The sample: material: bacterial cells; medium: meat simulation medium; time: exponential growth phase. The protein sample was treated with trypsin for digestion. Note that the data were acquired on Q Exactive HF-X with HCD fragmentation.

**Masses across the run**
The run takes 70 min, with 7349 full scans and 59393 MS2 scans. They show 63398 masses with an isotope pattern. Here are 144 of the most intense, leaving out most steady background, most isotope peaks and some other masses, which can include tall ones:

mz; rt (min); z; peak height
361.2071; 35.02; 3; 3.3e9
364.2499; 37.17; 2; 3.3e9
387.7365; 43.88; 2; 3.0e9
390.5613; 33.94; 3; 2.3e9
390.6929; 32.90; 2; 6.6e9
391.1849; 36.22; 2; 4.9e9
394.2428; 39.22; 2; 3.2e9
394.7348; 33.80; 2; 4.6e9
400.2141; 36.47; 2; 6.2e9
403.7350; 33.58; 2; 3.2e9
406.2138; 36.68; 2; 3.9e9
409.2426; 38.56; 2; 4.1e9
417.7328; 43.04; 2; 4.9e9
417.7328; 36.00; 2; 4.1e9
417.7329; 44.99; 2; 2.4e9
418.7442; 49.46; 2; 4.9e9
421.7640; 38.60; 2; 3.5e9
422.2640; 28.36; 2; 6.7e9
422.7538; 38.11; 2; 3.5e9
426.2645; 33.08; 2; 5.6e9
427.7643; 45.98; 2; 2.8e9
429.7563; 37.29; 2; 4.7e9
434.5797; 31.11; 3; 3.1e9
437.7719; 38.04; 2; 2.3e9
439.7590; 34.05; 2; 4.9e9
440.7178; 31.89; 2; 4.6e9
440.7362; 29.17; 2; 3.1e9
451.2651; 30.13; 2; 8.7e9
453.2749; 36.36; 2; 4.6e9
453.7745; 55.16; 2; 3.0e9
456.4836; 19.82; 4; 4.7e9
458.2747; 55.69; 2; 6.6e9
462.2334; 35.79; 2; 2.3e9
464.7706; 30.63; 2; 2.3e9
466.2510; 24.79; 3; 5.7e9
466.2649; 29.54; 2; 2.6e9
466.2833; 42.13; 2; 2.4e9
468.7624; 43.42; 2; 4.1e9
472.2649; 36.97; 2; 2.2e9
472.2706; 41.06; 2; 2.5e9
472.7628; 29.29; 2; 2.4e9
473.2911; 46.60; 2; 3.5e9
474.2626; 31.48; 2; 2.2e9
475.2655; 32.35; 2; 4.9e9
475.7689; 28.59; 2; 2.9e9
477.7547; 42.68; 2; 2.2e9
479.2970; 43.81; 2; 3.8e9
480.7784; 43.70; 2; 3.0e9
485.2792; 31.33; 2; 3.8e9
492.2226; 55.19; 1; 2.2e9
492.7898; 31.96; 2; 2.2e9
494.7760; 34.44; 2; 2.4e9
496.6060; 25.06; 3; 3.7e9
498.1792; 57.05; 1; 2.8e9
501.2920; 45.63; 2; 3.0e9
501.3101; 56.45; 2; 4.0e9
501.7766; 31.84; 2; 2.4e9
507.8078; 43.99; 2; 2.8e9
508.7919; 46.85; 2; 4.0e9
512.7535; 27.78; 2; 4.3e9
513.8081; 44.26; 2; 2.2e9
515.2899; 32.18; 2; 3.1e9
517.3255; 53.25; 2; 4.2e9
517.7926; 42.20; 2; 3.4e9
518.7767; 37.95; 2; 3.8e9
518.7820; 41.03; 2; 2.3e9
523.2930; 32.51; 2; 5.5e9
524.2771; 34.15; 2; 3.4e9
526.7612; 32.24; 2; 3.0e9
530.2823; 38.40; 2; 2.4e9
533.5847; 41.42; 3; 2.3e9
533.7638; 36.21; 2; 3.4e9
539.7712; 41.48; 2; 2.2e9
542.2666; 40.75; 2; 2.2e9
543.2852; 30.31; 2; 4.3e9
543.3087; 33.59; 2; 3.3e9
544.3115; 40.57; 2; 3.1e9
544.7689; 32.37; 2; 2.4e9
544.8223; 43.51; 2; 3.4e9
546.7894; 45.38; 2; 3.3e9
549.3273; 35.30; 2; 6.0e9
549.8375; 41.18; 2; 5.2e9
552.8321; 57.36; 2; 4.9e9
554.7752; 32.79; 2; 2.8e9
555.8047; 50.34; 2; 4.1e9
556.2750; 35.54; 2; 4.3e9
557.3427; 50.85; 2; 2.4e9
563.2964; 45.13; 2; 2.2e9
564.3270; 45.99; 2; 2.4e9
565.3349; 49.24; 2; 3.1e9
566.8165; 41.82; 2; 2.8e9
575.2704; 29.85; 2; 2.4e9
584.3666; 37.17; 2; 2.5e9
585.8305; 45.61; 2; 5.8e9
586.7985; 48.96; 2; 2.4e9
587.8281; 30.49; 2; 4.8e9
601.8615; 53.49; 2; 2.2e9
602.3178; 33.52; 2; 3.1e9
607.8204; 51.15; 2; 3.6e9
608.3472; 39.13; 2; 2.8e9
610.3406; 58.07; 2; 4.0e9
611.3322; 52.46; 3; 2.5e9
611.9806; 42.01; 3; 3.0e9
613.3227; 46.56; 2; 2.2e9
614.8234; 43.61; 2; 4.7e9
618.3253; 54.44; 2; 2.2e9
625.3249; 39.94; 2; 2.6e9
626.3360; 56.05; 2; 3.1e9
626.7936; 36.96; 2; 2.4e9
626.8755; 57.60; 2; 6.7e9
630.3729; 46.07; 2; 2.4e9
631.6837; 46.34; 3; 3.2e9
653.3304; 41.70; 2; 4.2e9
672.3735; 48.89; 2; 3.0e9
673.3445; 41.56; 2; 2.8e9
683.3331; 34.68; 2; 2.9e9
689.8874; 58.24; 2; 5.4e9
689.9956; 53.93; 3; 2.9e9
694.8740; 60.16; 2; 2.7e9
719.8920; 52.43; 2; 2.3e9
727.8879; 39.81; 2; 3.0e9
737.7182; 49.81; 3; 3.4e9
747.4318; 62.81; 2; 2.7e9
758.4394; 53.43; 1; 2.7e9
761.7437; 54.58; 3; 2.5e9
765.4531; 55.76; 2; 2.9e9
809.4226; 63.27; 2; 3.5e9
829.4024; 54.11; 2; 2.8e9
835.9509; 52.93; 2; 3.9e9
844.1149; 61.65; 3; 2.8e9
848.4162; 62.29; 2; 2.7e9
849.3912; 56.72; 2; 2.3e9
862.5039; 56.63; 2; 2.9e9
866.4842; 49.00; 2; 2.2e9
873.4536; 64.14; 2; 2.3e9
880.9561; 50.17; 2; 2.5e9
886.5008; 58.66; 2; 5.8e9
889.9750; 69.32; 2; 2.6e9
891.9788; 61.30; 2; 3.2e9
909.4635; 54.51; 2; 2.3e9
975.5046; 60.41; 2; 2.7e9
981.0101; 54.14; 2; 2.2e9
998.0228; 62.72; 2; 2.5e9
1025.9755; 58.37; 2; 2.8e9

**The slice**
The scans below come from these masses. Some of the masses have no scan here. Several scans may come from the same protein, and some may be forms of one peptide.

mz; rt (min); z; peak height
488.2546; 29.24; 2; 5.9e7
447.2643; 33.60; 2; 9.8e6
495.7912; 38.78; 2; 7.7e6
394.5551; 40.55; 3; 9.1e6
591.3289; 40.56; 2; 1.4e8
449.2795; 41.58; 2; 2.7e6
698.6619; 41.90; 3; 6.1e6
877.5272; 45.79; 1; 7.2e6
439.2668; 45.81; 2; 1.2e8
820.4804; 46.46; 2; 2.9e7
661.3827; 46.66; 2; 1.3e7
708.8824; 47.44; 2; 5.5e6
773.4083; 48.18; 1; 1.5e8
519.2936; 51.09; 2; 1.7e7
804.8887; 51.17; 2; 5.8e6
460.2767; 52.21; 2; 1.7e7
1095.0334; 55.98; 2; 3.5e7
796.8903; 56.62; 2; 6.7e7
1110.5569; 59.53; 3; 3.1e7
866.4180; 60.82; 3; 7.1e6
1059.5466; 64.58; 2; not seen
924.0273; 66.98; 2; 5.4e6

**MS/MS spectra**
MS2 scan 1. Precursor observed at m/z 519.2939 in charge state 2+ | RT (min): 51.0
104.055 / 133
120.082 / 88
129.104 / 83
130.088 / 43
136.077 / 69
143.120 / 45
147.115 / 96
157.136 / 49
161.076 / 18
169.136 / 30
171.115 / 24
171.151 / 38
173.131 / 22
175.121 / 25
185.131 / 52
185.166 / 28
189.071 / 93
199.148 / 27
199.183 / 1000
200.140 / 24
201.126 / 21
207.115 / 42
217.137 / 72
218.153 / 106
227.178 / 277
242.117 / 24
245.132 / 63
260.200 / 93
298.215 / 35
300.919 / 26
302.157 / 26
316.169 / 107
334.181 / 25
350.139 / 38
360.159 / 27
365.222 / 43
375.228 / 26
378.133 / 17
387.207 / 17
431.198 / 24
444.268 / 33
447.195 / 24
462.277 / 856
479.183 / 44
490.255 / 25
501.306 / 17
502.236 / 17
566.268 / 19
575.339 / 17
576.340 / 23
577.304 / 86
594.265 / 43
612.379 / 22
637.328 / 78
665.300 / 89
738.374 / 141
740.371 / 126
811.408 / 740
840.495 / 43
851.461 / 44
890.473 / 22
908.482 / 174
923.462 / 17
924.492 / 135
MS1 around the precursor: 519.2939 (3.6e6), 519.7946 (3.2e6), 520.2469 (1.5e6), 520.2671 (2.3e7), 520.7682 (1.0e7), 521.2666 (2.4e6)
Best candidate: IIAYDPFAK (99%)
Ion assignments: 120.082 immonium F; 129.104 y1-H2O; 130.088 y1-NH3; 136.077 immonium Y; 147.115 y1; 157.136 internal IA-CO; 185.131 internal IA; 199.183 a2; 200.140 y2-H2O; 201.126 y2-NH3; 217.137 internal PF-CO; 218.153 y2; 227.178 b2; 245.132 internal PF; 298.215 b3; 316.169 internal PFA; 350.139 internal AYD; 360.159 internal DPF; 365.222 y3; 431.198 internal DPFA; 444.268 y4-H2O; 447.195 internal AYDP; 462.277 y4; 577.304 y5; 740.371 y6; 811.408 y7; 924.492 y8
Likely also present: MGLTFDDIK [z=2] - 189.071 b2; 260.200 y2; 302.157 b3; 375.228 y3; 490.255 y4; 637.328 y5; 665.300 b6; 738.374 y6; 851.461 y7; 908.482 y8

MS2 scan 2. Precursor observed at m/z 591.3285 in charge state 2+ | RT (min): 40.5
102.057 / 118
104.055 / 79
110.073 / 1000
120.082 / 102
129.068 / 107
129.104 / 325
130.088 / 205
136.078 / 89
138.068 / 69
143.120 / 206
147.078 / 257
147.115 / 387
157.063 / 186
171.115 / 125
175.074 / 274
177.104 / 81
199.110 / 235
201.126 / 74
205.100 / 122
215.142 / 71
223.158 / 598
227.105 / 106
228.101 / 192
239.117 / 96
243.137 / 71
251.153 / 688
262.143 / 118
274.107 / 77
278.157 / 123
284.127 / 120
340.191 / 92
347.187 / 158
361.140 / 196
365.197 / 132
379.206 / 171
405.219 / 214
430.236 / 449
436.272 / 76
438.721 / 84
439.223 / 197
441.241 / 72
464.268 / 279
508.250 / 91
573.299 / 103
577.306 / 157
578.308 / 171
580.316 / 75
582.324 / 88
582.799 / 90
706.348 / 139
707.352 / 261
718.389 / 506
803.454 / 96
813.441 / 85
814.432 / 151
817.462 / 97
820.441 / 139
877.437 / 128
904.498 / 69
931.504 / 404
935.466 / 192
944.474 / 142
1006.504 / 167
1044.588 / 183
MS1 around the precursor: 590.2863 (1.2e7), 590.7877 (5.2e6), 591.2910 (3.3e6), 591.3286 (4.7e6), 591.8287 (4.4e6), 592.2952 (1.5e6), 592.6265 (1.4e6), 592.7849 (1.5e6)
Best candidate: HLNVPIETMK (99%)
Ion assignments: 102.057 immonium E; 104.055 immonium M; 110.073 immonium H; 129.104 y1-H2O; 130.088 y1-NH3; 147.115 y1; 215.142 internal IE-CO; 223.158 a2; 243.137 internal IE; 251.153 b2; 278.157 y2; 340.191 internal PIE; 347.187 b3-H2O; 365.197 b3; 379.206 y3; 436.272 a4; 441.241 internal PIET; 464.268 b4; 508.250 y4; 582.324 p-H2O^2; 718.389 y6; 803.454 b7; 817.462 y7; 904.498 b8; 931.504 y8; 1044.588 y9

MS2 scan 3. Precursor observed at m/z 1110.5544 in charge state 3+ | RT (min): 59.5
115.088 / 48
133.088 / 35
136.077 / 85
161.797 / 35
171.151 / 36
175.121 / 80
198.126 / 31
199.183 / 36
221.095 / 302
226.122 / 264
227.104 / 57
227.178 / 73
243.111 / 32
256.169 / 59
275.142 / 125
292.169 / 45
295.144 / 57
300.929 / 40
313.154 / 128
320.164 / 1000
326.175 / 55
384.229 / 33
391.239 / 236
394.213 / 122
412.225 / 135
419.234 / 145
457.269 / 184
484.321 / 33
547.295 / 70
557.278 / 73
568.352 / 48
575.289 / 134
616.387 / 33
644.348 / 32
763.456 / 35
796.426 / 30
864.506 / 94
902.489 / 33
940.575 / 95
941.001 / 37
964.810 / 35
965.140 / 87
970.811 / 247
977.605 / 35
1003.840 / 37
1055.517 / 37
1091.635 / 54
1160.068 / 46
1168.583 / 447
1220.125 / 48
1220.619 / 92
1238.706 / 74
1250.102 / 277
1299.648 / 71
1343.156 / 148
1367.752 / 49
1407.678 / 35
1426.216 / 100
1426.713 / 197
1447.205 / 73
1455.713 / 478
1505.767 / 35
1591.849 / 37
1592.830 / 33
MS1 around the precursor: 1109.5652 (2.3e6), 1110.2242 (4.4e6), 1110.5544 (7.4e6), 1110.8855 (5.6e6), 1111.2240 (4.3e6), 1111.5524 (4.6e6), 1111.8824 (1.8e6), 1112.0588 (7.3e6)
Best candidate: YGVVPQSVYPESAASSDSHEFNITFNTLLR with an M+1 precursor (99%)
Ion assignments: 136.077 immonium Y; 175.121 y1; 198.126 internal PQ-CO; 199.183 internal LL-CO; 221.095 b2; 226.122 internal PQ; 227.104 internal PE; 227.178 internal LL; 256.169 internal GVV; 292.169 a3; 295.144 internal PQS-H2O; 313.154 internal PQS; 320.164 b3; 391.239 a4; 412.225 internal VPQS; 419.234 b4; 575.289 internal PQSVY; 616.387 y5; 644.348 b6; 763.456 y6; 796.426 y13^2; 864.506 y7; 1003.840 y27^3; 1055.517 y19^2; 1091.635 y9; 1160.068 y21-NH3^2; 1168.583 y21^2; 1238.706 y10; 1250.102 y22^2; 1299.648 y23^2; 1343.156 y24^2; 1367.752 y11; 1447.205 y26-NH3^2; 1455.713 y26^2; 1591.849 y13

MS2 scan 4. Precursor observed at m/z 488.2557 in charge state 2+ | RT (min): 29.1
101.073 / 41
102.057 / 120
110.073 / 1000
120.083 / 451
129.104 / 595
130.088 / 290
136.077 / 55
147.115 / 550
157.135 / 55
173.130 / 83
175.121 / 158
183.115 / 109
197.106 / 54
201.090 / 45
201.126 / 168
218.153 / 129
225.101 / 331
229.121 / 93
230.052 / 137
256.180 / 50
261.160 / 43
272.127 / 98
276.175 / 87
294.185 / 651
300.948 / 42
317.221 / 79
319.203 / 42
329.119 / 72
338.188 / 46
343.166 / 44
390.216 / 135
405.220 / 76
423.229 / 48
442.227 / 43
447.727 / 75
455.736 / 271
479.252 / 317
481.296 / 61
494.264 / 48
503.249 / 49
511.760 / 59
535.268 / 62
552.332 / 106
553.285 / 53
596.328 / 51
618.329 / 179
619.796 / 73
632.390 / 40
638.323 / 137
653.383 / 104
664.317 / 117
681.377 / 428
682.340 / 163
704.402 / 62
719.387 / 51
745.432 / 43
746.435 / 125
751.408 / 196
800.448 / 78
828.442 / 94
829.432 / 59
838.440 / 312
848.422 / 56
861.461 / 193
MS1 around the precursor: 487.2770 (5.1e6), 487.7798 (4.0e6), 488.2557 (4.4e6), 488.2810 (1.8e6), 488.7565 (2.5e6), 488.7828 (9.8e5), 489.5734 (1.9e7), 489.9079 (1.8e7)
Best candidate: HSIGSAEFK (99%)
Ion assignments: 102.057 immonium E; 110.073 immonium H; 120.083 immonium F; 129.104 y1-H2O; 130.088 y1-NH3; 147.115 y1; 173.130 internal SI-CO; 183.115 internal SI-H2O; 197.106 a2; 201.090 internal AE; 201.126 internal SI; 225.101 b2; 276.175 y2-H2O; 294.185 y2; 338.188 b3; 405.220 y3-H2O; 423.229 y3; 479.252 p-H2O^2; 494.264 y4; 535.268 b6-H2O; 553.285 b6; 638.323 y6; 664.317 b7-H2O; 751.408 y7; 838.440 y8

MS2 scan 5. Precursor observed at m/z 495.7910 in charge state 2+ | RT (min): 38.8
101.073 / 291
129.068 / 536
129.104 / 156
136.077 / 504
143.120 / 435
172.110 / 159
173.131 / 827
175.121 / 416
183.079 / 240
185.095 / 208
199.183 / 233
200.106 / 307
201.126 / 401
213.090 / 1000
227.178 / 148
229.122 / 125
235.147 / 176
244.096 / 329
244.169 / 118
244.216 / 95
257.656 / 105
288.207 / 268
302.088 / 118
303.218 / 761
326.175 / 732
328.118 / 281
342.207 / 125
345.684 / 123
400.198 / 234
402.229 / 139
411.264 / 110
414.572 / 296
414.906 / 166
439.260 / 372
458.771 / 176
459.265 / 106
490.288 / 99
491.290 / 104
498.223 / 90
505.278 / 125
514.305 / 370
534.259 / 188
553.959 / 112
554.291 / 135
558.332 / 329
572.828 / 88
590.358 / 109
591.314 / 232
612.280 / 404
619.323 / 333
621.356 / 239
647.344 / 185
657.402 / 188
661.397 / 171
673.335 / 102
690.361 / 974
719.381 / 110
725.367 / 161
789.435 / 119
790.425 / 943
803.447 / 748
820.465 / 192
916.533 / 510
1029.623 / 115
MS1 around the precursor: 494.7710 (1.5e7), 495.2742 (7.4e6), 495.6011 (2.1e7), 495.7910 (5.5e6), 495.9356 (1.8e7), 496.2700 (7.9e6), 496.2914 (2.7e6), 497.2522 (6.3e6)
Best candidate: GIYVVNTPK (90%)
Ion assignments: 129.104 y1-H2O; 136.077 immonium Y; 143.120 a2; 244.169 y2; 402.229 y7-NH3^2; 458.771 y8-NH3^2; 459.265 y4; 514.305 b5-H2O; 558.332 y5; 657.402 y6; 803.447 y7-NH3; 820.465 y7; 916.533 y8-NH3
Likely also present: RAGDPDILIANSDK [z=3] - 400.198 b4; 534.259 y5; 612.280 b6; 647.344 y6; 725.367 b7

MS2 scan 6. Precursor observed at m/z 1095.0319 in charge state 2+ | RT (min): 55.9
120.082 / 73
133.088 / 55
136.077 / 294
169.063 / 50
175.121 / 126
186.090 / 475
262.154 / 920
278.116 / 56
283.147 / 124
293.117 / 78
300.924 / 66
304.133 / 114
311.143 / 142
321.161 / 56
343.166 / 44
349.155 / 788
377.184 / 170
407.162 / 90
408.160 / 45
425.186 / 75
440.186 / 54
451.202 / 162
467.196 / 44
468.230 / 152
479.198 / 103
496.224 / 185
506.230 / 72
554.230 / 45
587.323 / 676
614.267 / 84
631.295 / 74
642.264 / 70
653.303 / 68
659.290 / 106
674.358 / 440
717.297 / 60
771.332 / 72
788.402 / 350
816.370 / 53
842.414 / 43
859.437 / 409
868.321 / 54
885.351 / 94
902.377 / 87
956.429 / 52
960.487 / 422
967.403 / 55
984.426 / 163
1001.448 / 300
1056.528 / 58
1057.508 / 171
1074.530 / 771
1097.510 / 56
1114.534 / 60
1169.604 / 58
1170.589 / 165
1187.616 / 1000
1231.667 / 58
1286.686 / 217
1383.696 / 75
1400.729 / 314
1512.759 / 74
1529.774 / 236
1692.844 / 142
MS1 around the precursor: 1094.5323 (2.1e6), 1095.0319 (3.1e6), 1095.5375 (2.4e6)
Best candidate: ANYFYENVLNTANSPLDSR with an M+1 precursor (99%)
Ion assignments: 120.082 immonium F; 136.077 immonium Y; 169.063 b2-NH3; 175.121 y1; 186.090 b2; 262.154 y2; 278.116 internal NY; 283.147 internal YF-CO; 293.117 internal YE; 311.143 internal YF; 321.161 a3; 343.166 internal ENV; 349.155 b3; 377.184 y3; 407.162 internal YEN; 425.186 internal NYF; 440.186 internal FYE; 468.230 a4; 479.198 b4-NH3; 496.224 b4; 506.230 internal YENV; 554.230 internal FYEN; 587.323 y5; 631.295 a5; 642.264 b5-NH3; 659.290 b5; 674.358 y6; 788.402 y7; 842.414 y8-NH3; 859.437 y8; 885.351 b7-NH3; 902.377 b7; 960.487 y9; 984.426 b8-NH3; 1001.448 b8; 1056.528 y10-H2O; 1057.508 y10-NH3; 1074.530 y10; 1097.510 b9-NH3; 1114.534 b9; 1169.604 y11-H2O; 1170.589 y11-NH3; 1187.616 y11; 1286.686 y12; 1383.696 y13-NH3; 1400.729 y13; 1512.759 y14-NH3; 1529.774 y14; 1692.844 y15

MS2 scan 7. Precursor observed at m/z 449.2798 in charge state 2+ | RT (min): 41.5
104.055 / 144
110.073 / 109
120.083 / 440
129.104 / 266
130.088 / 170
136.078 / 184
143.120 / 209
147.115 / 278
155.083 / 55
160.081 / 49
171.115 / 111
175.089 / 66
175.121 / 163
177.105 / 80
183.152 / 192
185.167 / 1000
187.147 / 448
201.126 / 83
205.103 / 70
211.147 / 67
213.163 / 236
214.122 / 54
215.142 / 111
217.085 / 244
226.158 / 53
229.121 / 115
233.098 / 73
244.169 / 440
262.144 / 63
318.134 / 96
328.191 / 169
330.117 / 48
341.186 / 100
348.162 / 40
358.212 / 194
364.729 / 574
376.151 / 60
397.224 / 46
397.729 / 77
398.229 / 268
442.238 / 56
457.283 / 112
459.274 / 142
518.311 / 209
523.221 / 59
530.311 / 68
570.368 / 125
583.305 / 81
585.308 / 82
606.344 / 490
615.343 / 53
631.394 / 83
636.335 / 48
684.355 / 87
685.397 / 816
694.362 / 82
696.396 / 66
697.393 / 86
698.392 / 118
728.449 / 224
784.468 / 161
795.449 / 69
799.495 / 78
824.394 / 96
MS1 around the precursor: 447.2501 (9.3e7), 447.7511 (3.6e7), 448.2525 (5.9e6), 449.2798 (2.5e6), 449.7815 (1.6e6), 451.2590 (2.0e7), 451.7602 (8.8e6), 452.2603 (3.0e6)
Best candidate: LVDLVNPK (99%)
Ion assignments: 129.104 y1-H2O; 130.088 y1-NH3; 147.115 y1; 185.167 a2; 213.163 b2; 226.158 y2-H2O; 244.169 y2; 328.191 b3; 341.186 y3-NH3; 358.212 y3; 442.238 internal DLVN; 457.283 y4; 570.368 y5; 685.397 y6; 784.468 y7

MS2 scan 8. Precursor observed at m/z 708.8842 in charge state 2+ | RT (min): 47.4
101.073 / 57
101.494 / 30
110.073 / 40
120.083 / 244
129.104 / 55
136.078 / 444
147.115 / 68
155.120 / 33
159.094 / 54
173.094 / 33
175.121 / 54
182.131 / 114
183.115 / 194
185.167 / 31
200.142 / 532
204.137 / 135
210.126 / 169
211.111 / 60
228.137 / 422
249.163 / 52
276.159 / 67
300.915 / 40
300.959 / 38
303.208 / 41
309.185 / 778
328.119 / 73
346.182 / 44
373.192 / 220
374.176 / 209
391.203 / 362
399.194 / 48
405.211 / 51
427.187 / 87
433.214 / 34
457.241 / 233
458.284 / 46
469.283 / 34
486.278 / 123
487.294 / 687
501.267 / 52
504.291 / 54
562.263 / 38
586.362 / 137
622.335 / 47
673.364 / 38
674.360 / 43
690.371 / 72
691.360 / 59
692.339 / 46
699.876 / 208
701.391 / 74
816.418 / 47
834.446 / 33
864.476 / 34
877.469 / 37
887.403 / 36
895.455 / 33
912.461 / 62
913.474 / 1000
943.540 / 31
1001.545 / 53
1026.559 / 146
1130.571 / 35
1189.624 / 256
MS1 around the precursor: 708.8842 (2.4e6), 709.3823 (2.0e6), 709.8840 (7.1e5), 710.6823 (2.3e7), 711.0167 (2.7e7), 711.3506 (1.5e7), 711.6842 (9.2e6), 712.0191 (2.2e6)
Best candidate: QVYLPDDVPSVGK (99%)
Ion assignments: 101.073 a1; 129.104 y1-H2O; 136.078 immonium Y; 147.115 y1; 200.142 a2; 204.137 y2; 210.126 b2-H2O; 211.111 b2-NH3; 228.137 b2; 303.208 y3; 328.119 internal PDD; 373.192 b3-H2O; 374.176 b3-NH3; 391.203 b3; 399.194 internal DVPS; 427.187 internal PDDV; 457.241 y9^2; 469.283 y5-H2O; 486.278 b4-H2O; 487.294 y5; 504.291 b4; 586.362 y6; 699.876 p-H2O^2; 701.391 y7; 816.418 y8; 895.455 y9-H2O; 912.461 b8-H2O; 913.474 y9; 1026.559 y10; 1189.624 y11

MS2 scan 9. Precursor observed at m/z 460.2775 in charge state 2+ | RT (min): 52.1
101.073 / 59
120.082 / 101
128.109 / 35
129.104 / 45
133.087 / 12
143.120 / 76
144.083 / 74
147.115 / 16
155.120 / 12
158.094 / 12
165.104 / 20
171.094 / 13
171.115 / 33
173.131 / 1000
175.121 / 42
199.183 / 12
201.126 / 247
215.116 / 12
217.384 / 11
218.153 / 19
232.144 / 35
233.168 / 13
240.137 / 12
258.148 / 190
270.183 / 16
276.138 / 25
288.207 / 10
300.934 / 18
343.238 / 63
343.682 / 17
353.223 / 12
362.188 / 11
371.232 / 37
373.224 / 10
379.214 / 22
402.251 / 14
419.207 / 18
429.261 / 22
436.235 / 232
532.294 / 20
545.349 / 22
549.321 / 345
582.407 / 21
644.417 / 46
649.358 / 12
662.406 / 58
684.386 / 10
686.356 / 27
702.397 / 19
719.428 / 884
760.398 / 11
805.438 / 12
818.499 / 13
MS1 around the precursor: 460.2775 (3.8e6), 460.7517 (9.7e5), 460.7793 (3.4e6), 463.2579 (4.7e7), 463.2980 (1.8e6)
Best candidate: TVGILGFGR (99%)
Ion assignments: 120.082 immonium F; 143.120 internal GI-CO; 158.094 y1-NH3; 171.115 internal GI; 173.131 a2; 175.121 y1; 201.126 b2; 215.116 y2-NH3; 232.144 y2; 240.137 b3-H2O; 258.148 b3; 270.183 internal VGI; 343.238 a4; 353.223 b4-H2O; 362.188 y3-NH3; 371.232 b4; 379.214 y3; 419.207 y4-NH3; 436.235 y4; 532.294 y5-NH3; 549.321 y5; 662.406 y6; 702.397 y7-NH3; 719.428 y7; 818.499 y8

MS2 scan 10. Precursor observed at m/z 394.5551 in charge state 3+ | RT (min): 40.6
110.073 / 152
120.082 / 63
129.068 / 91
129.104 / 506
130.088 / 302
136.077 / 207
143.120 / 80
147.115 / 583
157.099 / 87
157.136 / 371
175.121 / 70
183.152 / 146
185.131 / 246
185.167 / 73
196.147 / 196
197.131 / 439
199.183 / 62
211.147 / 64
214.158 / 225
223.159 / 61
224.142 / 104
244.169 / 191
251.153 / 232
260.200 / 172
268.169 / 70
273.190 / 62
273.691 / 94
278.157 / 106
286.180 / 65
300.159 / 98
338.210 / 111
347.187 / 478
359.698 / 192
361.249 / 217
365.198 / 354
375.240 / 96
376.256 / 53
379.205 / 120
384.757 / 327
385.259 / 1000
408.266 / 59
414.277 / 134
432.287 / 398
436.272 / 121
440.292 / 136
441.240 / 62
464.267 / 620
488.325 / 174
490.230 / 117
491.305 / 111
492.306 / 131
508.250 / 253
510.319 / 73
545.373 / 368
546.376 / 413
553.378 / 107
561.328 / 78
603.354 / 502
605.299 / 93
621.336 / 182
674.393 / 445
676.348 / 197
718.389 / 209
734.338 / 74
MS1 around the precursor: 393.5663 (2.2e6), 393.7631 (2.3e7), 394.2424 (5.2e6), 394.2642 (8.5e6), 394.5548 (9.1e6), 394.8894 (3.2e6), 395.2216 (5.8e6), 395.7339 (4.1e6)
The same neutral mass as scan 2, at another charge and at about the same time. The peaks in common include scan 2's b2, b3, b4, y1, y2, y3, y4 and y6.
Best candidate: HLNVPIETMK (99%)
Ion assignments: 110.073 immonium H; 129.104 y1-H2O; 130.088 y1-NH3; 147.115 y1; 223.159 a2; 251.153 b2; 278.157 y2; 347.187 b3-H2O; 359.698 y6^2; 365.198 b3; 379.205 y3; 436.272 a4; 441.240 internal PIET; 464.267 b4; 508.250 y4; 621.336 y5; 718.389 y6
Likely also present: IADLISR [z=2] - 175.121 y1; 185.131 b2; 300.159 b3; 375.240 y3; 488.325 y4; 603.354 y5; 674.393 y6

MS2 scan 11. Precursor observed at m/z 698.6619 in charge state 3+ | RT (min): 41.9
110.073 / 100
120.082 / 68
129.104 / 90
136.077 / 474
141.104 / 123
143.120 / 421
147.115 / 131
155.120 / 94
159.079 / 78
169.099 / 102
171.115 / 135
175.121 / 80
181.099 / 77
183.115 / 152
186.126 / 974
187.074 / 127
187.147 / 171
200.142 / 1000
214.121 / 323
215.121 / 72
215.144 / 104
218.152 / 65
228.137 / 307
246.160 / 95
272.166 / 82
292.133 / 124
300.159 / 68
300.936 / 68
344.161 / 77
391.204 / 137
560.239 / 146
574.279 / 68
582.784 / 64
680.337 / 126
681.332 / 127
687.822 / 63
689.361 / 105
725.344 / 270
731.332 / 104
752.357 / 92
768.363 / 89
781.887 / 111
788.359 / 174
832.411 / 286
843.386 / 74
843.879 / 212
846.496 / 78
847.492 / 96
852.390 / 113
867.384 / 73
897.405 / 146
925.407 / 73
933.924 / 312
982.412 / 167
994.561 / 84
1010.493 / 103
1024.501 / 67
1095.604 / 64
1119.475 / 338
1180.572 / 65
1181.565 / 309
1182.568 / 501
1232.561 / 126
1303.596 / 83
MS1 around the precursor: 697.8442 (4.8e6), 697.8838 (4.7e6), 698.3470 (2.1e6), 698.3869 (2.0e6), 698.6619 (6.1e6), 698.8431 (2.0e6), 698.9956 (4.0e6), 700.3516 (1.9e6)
Best candidate: NLYQNSAAIHDDNWNYR (99%)
Ion assignments: 110.073 immonium H; 136.077 immonium Y; 175.121 y1; 200.142 a2; 228.137 b2; 344.161 internal NSAA; 391.204 b3; 560.239 y8^2; 687.822 y11^2; 731.332 y12^2; 752.357 y5; 788.359 y13^2; 843.386 y14-H2O^2; 843.879 y14-NH3^2; 852.390 y14^2; 867.384 y6; 925.407 y15-NH3^2; 933.924 y15^2; 982.412 y7; 1119.475 y8; 1232.561 y9; 1303.596 y10

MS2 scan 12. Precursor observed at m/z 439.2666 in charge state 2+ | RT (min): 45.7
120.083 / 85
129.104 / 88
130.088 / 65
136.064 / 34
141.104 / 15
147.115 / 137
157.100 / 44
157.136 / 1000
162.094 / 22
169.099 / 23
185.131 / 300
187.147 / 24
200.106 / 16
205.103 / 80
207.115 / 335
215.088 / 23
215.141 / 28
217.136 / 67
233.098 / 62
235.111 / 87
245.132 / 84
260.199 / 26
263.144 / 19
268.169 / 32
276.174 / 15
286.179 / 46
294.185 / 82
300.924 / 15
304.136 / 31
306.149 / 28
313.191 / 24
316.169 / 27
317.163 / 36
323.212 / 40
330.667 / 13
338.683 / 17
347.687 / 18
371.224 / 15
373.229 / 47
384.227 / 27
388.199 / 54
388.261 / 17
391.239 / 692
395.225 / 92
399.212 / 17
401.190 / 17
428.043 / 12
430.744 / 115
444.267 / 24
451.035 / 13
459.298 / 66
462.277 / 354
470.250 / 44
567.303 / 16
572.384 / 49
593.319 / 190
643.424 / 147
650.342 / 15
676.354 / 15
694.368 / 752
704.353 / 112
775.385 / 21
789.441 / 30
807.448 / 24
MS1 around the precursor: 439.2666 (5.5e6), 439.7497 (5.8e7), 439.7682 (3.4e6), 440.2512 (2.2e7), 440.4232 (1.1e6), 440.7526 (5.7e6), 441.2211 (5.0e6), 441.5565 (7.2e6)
Best candidate: SFAIAQLK (99%)
Ion assignments: 120.083 immonium F; 129.104 y1-H2O; 130.088 y1-NH3; 147.115 y1; 207.115 a2; 235.111 b2; 260.199 y2; 306.149 b3; 388.261 y3; 459.298 y4; 572.384 y5; 643.424 y6
Likely also present: ALTMAPFK [z=2] - 185.131 b2; 286.179 b3; 294.185 y2; 391.239 y3; 462.277 y4; 593.319 y5; 694.368 y6; 807.448 y7

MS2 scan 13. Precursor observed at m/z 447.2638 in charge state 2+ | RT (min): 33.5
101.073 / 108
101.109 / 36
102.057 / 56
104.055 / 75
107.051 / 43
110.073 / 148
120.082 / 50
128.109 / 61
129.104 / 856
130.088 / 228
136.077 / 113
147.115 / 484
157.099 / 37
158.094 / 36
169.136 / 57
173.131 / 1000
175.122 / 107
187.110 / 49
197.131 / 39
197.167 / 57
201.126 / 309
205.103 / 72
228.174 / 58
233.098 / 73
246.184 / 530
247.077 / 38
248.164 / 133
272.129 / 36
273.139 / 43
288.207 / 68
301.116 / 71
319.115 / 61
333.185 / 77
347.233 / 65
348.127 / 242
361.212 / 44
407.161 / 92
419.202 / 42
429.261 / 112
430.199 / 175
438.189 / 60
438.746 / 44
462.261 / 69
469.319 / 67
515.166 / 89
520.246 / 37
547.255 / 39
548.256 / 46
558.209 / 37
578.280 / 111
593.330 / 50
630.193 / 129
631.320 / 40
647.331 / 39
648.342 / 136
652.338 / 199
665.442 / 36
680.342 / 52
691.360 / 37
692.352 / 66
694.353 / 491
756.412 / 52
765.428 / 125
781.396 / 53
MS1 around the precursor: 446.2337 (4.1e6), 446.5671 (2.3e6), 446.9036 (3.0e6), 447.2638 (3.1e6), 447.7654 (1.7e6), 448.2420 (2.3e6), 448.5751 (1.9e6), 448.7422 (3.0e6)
Best candidate: KLSGFDVK (99%)
Ion assignments: 101.109 a1; 120.082 immonium F; 129.104 y1-H2O; 130.088 y1-NH3; 147.115 y1; 228.174 y2-H2O; 246.184 y2; 361.212 y3; 407.161 internal SGFD; 438.746 p-NH3^2; 631.320 b6-NH3; 648.342 b6; 652.338 y6; 765.428 y7

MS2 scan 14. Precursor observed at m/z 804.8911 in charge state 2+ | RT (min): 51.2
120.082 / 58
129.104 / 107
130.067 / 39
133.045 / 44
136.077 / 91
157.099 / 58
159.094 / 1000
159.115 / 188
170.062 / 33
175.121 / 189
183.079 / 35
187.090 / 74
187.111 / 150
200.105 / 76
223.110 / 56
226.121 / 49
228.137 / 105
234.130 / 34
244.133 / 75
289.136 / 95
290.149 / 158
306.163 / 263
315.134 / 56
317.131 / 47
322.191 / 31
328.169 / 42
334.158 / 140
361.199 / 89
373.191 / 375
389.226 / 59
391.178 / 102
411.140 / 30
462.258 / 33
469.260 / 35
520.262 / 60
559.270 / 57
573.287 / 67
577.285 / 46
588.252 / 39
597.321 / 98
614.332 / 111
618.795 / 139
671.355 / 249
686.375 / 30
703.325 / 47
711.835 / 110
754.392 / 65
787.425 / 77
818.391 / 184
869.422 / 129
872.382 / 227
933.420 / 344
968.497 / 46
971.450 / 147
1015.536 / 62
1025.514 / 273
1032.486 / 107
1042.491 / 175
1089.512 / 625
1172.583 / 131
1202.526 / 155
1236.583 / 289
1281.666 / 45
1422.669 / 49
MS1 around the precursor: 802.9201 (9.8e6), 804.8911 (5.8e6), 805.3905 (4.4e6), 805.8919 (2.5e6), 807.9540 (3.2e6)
Best candidate: SVWFGVDM(+15.99)GPQVDR (99%)
Ion assignments: 120.082 immonium F; 129.104 internal GV-CO; 157.099 internal GV; 159.094 immonium W; 159.115 a2; 175.121 y1; 187.111 b2; 226.121 internal PQ; 228.137 internal QV; 290.149 y2; 306.163 internal WF-CO; 334.158 internal WF; 373.191 b3; 391.178 internal WFG; 520.262 b4; 559.270 b5-H2O; 577.285 b5; 614.332 y5; 618.795 y11^2; 671.355 y6; 703.325 y12-NH3^2; 711.835 y12^2; 754.392 y7-CH4SO; 818.391 y7; 869.422 y8-CH4SO; 933.420 y8; 968.497 y9-CH4SO; 1025.514 y10-CH4SO; 1032.486 y9; 1089.512 y10; 1172.583 y11-CH4SO; 1236.583 y11; 1422.669 y12

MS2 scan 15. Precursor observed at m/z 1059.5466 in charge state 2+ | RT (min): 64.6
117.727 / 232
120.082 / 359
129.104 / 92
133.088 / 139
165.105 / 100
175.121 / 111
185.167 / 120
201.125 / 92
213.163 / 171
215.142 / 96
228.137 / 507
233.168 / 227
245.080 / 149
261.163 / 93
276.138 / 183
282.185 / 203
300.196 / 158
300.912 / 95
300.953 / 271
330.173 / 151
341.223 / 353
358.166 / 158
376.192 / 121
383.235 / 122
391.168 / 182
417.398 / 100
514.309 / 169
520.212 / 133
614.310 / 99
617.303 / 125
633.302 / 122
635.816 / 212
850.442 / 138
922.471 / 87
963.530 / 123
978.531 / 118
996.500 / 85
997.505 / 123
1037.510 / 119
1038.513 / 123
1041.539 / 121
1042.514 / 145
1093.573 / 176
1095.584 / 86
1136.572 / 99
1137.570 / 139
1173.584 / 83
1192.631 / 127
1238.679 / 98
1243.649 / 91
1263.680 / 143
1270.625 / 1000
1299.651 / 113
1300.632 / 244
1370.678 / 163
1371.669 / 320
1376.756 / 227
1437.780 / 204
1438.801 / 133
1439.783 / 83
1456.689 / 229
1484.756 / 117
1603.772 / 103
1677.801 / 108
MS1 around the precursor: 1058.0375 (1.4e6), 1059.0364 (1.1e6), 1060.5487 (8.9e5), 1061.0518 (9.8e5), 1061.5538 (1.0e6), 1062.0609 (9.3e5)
Best candidate: VLSITFGEPPVTFDFEYR with an M+1 precursor (90%)
Ion assignments: 120.082 immonium F; 175.121 y1; 185.167 a2; 213.163 b2; 282.185 b3-H2O; 300.196 b3; 614.310 y4; 635.816 y10^2; 1173.584 y9; 1270.625 y10; 1456.689 y12; 1603.772 y13

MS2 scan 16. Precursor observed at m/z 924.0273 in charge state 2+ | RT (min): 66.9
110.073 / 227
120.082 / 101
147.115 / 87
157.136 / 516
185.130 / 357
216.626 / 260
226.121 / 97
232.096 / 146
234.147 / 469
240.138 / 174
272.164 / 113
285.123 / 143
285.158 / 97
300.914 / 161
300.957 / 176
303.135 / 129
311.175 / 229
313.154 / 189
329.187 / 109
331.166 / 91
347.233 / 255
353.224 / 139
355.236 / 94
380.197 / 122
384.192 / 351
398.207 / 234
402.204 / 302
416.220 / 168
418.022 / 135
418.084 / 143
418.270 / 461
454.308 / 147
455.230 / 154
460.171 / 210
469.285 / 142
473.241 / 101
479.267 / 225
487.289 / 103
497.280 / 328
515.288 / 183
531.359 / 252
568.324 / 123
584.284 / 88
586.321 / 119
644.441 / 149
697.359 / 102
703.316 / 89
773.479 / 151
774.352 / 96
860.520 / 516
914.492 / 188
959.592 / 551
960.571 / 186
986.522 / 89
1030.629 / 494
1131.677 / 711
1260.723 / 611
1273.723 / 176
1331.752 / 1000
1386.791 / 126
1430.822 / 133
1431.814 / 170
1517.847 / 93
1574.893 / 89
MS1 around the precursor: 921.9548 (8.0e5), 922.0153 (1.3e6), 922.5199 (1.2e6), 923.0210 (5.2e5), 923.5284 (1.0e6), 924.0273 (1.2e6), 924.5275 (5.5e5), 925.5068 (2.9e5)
Best candidate: ALSGSVAETAVSELLAISK with an M+1 precursor (99%)
Ion assignments: 147.115 y1; 157.136 a2; 185.130 b2; 232.096 internal SGS; 234.147 y2; 272.164 b3; 311.175 b4-H2O; 329.187 b4; 331.166 internal SGSV; 347.233 y3; 398.207 b5-H2O; 416.220 b5; 418.270 y4; 497.280 b6-H2O; 515.288 b6; 531.359 y5; 568.324 b7-H2O; 586.321 b7; 644.441 y6; 697.359 b8-H2O; 773.479 y7; 860.520 y8; 959.592 y9; 986.522 b11; 1030.629 y10; 1131.677 y11; 1260.723 y12; 1331.752 y13; 1430.822 y14; 1431.814 y14+i; 1517.847 y15; 1574.893 y16

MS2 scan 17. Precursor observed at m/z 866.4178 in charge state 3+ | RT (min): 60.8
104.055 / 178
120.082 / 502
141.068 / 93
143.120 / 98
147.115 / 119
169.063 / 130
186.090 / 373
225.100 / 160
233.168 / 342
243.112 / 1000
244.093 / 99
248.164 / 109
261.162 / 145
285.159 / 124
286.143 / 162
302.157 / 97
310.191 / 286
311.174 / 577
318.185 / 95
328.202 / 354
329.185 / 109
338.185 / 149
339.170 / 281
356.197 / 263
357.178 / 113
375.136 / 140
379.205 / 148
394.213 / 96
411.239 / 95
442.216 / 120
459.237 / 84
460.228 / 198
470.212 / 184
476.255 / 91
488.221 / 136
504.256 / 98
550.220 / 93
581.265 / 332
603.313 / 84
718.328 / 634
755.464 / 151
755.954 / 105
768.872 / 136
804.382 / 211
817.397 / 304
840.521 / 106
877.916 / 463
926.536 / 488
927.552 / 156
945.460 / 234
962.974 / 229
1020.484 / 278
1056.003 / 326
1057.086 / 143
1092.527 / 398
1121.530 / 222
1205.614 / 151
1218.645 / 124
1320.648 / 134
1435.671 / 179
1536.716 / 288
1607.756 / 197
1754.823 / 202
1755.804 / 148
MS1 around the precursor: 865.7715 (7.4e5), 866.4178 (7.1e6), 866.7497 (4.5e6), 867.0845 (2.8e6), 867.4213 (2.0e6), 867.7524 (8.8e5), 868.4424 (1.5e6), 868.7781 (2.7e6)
Best candidate: ANGLMADGIFATDDLFQVHSDMTK (99%)
Ion assignments: 104.055 immonium M; 120.082 immonium F; 147.115 y1; 169.063 b2-NH3; 186.090 b2; 225.100 b3-H2O; 233.168 internal IF-CO; 243.112 b3; 248.164 y2; 261.162 internal IF; 285.159 internal NGL; 286.143 internal DGI; 302.157 internal GLM; 318.185 internal GIF; 328.202 a4; 338.185 b4-H2O; 339.170 b4-NH3; 356.197 b4; 357.178 internal ADGI; 375.136 internal MADG; 379.205 y3; 470.212 b5-NH3; 581.265 y5; 603.313 y10^2; 718.328 y6; 804.382 y14^2; 817.397 y7; 877.916 y15^2; 945.460 y8; 962.974 y17^2; 1020.484 y18^2; 1056.003 y19^2; 1092.527 y9; 1121.530 y20^2; 1205.614 y10; 1320.648 y11; 1435.671 y12; 1536.716 y13; 1607.756 y14; 1754.823 y15

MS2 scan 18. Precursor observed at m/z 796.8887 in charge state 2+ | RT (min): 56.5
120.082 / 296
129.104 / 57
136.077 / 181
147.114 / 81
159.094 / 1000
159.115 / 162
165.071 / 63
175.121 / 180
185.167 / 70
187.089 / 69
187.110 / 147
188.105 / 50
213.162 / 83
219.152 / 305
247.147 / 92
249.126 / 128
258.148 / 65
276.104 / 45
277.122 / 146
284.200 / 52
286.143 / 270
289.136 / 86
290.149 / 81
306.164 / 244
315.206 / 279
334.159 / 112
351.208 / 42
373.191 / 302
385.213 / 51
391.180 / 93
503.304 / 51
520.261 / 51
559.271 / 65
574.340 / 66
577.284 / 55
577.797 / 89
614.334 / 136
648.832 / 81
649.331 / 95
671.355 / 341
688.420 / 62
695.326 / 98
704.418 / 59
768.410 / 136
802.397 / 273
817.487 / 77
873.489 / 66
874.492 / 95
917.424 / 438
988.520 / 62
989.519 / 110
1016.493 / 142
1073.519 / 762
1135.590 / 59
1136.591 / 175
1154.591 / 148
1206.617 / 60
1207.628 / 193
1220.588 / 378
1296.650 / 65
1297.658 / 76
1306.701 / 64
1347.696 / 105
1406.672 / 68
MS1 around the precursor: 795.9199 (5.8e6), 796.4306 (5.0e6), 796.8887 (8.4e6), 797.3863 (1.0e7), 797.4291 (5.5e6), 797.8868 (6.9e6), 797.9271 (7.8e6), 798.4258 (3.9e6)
Relative to scan 14, the neutral mass is about 16.00 Da lighter. The peaks in common include scan 14's b2, b3, b4, b5, y1, y2, y5 and y6. Shifted by that mass: that scan's y7 to 802.397, y8 to 917.424, y9 to 1016.493, y10 to 1073.519, y11 to 1220.588.
Best candidate: SVWFGVDMGPQVDR (99%)
Ion assignments: 120.082 immonium F; 159.094 immonium W; 159.115 a2; 175.121 y1; 187.110 b2; 290.149 y2; 306.164 internal WF-CO; 334.159 internal WF; 373.191 b3; 391.180 internal WFG; 520.261 b4; 559.271 b5-H2O; 577.284 b5; 614.334 y5; 671.355 y6; 695.326 y12-NH3^2; 802.397 y7; 917.424 y8; 1016.493 y9; 1073.519 y10; 1220.588 y11; 1406.672 y12
Likely also present: DGIVAFDGEIASLQR [z=2] - 286.143 b3; 385.213 b4; 503.304 y4; 574.340 y5; 873.489 y8; 988.520 y9; 1135.590 y10

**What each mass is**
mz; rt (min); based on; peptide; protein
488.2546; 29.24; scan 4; HSIGSAEFK; D-3-phosphoglycerate dehydrogenase (A0ABM9V023)
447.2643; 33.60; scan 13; KLSGFDVK; D-3-phosphoglycerate dehydrogenase (A0ABM9V023)
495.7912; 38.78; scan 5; GIYVVNTPK; D-3-phosphoglycerate dehydrogenase (A0ABM9V023)
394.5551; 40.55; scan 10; HLNVPIETMK; Aminopeptidase (A0A9Q3SW96)
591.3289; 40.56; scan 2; HLNVPIETMK; Aminopeptidase (A0A9Q3SW96)
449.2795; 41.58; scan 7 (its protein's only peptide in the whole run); LVDLVNPK; C40 family peptidase (A0A9Q3SX28) (rests on one peptide)
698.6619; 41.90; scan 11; NLYQNSAAIHDDNWNYR; D-3-phosphoglycerate dehydrogenase (A0ABM9V023)
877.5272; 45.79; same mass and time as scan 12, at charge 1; SFAIAQLK; Aminopeptidase (A0A9Q3SW96)
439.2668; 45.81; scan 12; SFAIAQLK; Aminopeptidase (A0A9Q3SW96)
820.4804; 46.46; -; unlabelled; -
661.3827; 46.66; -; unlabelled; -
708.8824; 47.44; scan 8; QVYLPDDVPSVGK; D-3-phosphoglycerate dehydrogenase (A0ABM9V023)
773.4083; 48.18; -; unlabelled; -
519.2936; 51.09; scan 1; IIAYDPFAK; D-3-phosphoglycerate dehydrogenase (A0ABM9V023)
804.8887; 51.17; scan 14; SVWFGVDM(+15.99)GPQVDR; Aminopeptidase (A0A9Q3SW96)
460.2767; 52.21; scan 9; TVGILGFGR; D-3-phosphoglycerate dehydrogenase (A0ABM9V023)
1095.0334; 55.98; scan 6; ANYFYENVLNTANSPLDSR with an M+1 precursor; Aminopeptidase (A0A9Q3SW96)
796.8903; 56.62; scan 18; SVWFGVDMGPQVDR; Aminopeptidase (A0A9Q3SW96)
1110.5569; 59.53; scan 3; YGVVPQSVYPESAASSDSHEFNITFNTLLR with an M+1 precursor; Aminopeptidase (A0A9Q3SW96)
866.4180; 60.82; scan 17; ANGLMADGIFATDDLFQVHSDMTK; Aminopeptidase (A0A9Q3SW96)
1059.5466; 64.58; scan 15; VLSITFGEPPVTFDFEYR with an M+1 precursor; Aminopeptidase (A0A9Q3SW96)
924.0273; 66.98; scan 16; ALSGSVAETAVSELLAISK with an M+1 precursor; D-3-phosphoglycerate dehydrogenase (A0ABM9V023)

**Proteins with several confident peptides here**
- Scans 1, 4, 5, 8, 9, 11, 13 and 16: 8 peptides of D-3-phosphoglycerate dehydrogenase (C122C_1985, A0ABM9V023). These scans cover residues 4-16, 87-131, 143-151, 159-175 and 207-215 of its 313 residues.
- Scans 2, 3, 6, 10, 12, 14, 15, 17 and 18: 7 peptides of Aminopeptidase (KIJ12_00880, A0A9Q3SW96). These scans cover residues 108-126, 152-181, 214-231, 293-310 and 314-351 of its 445 residues.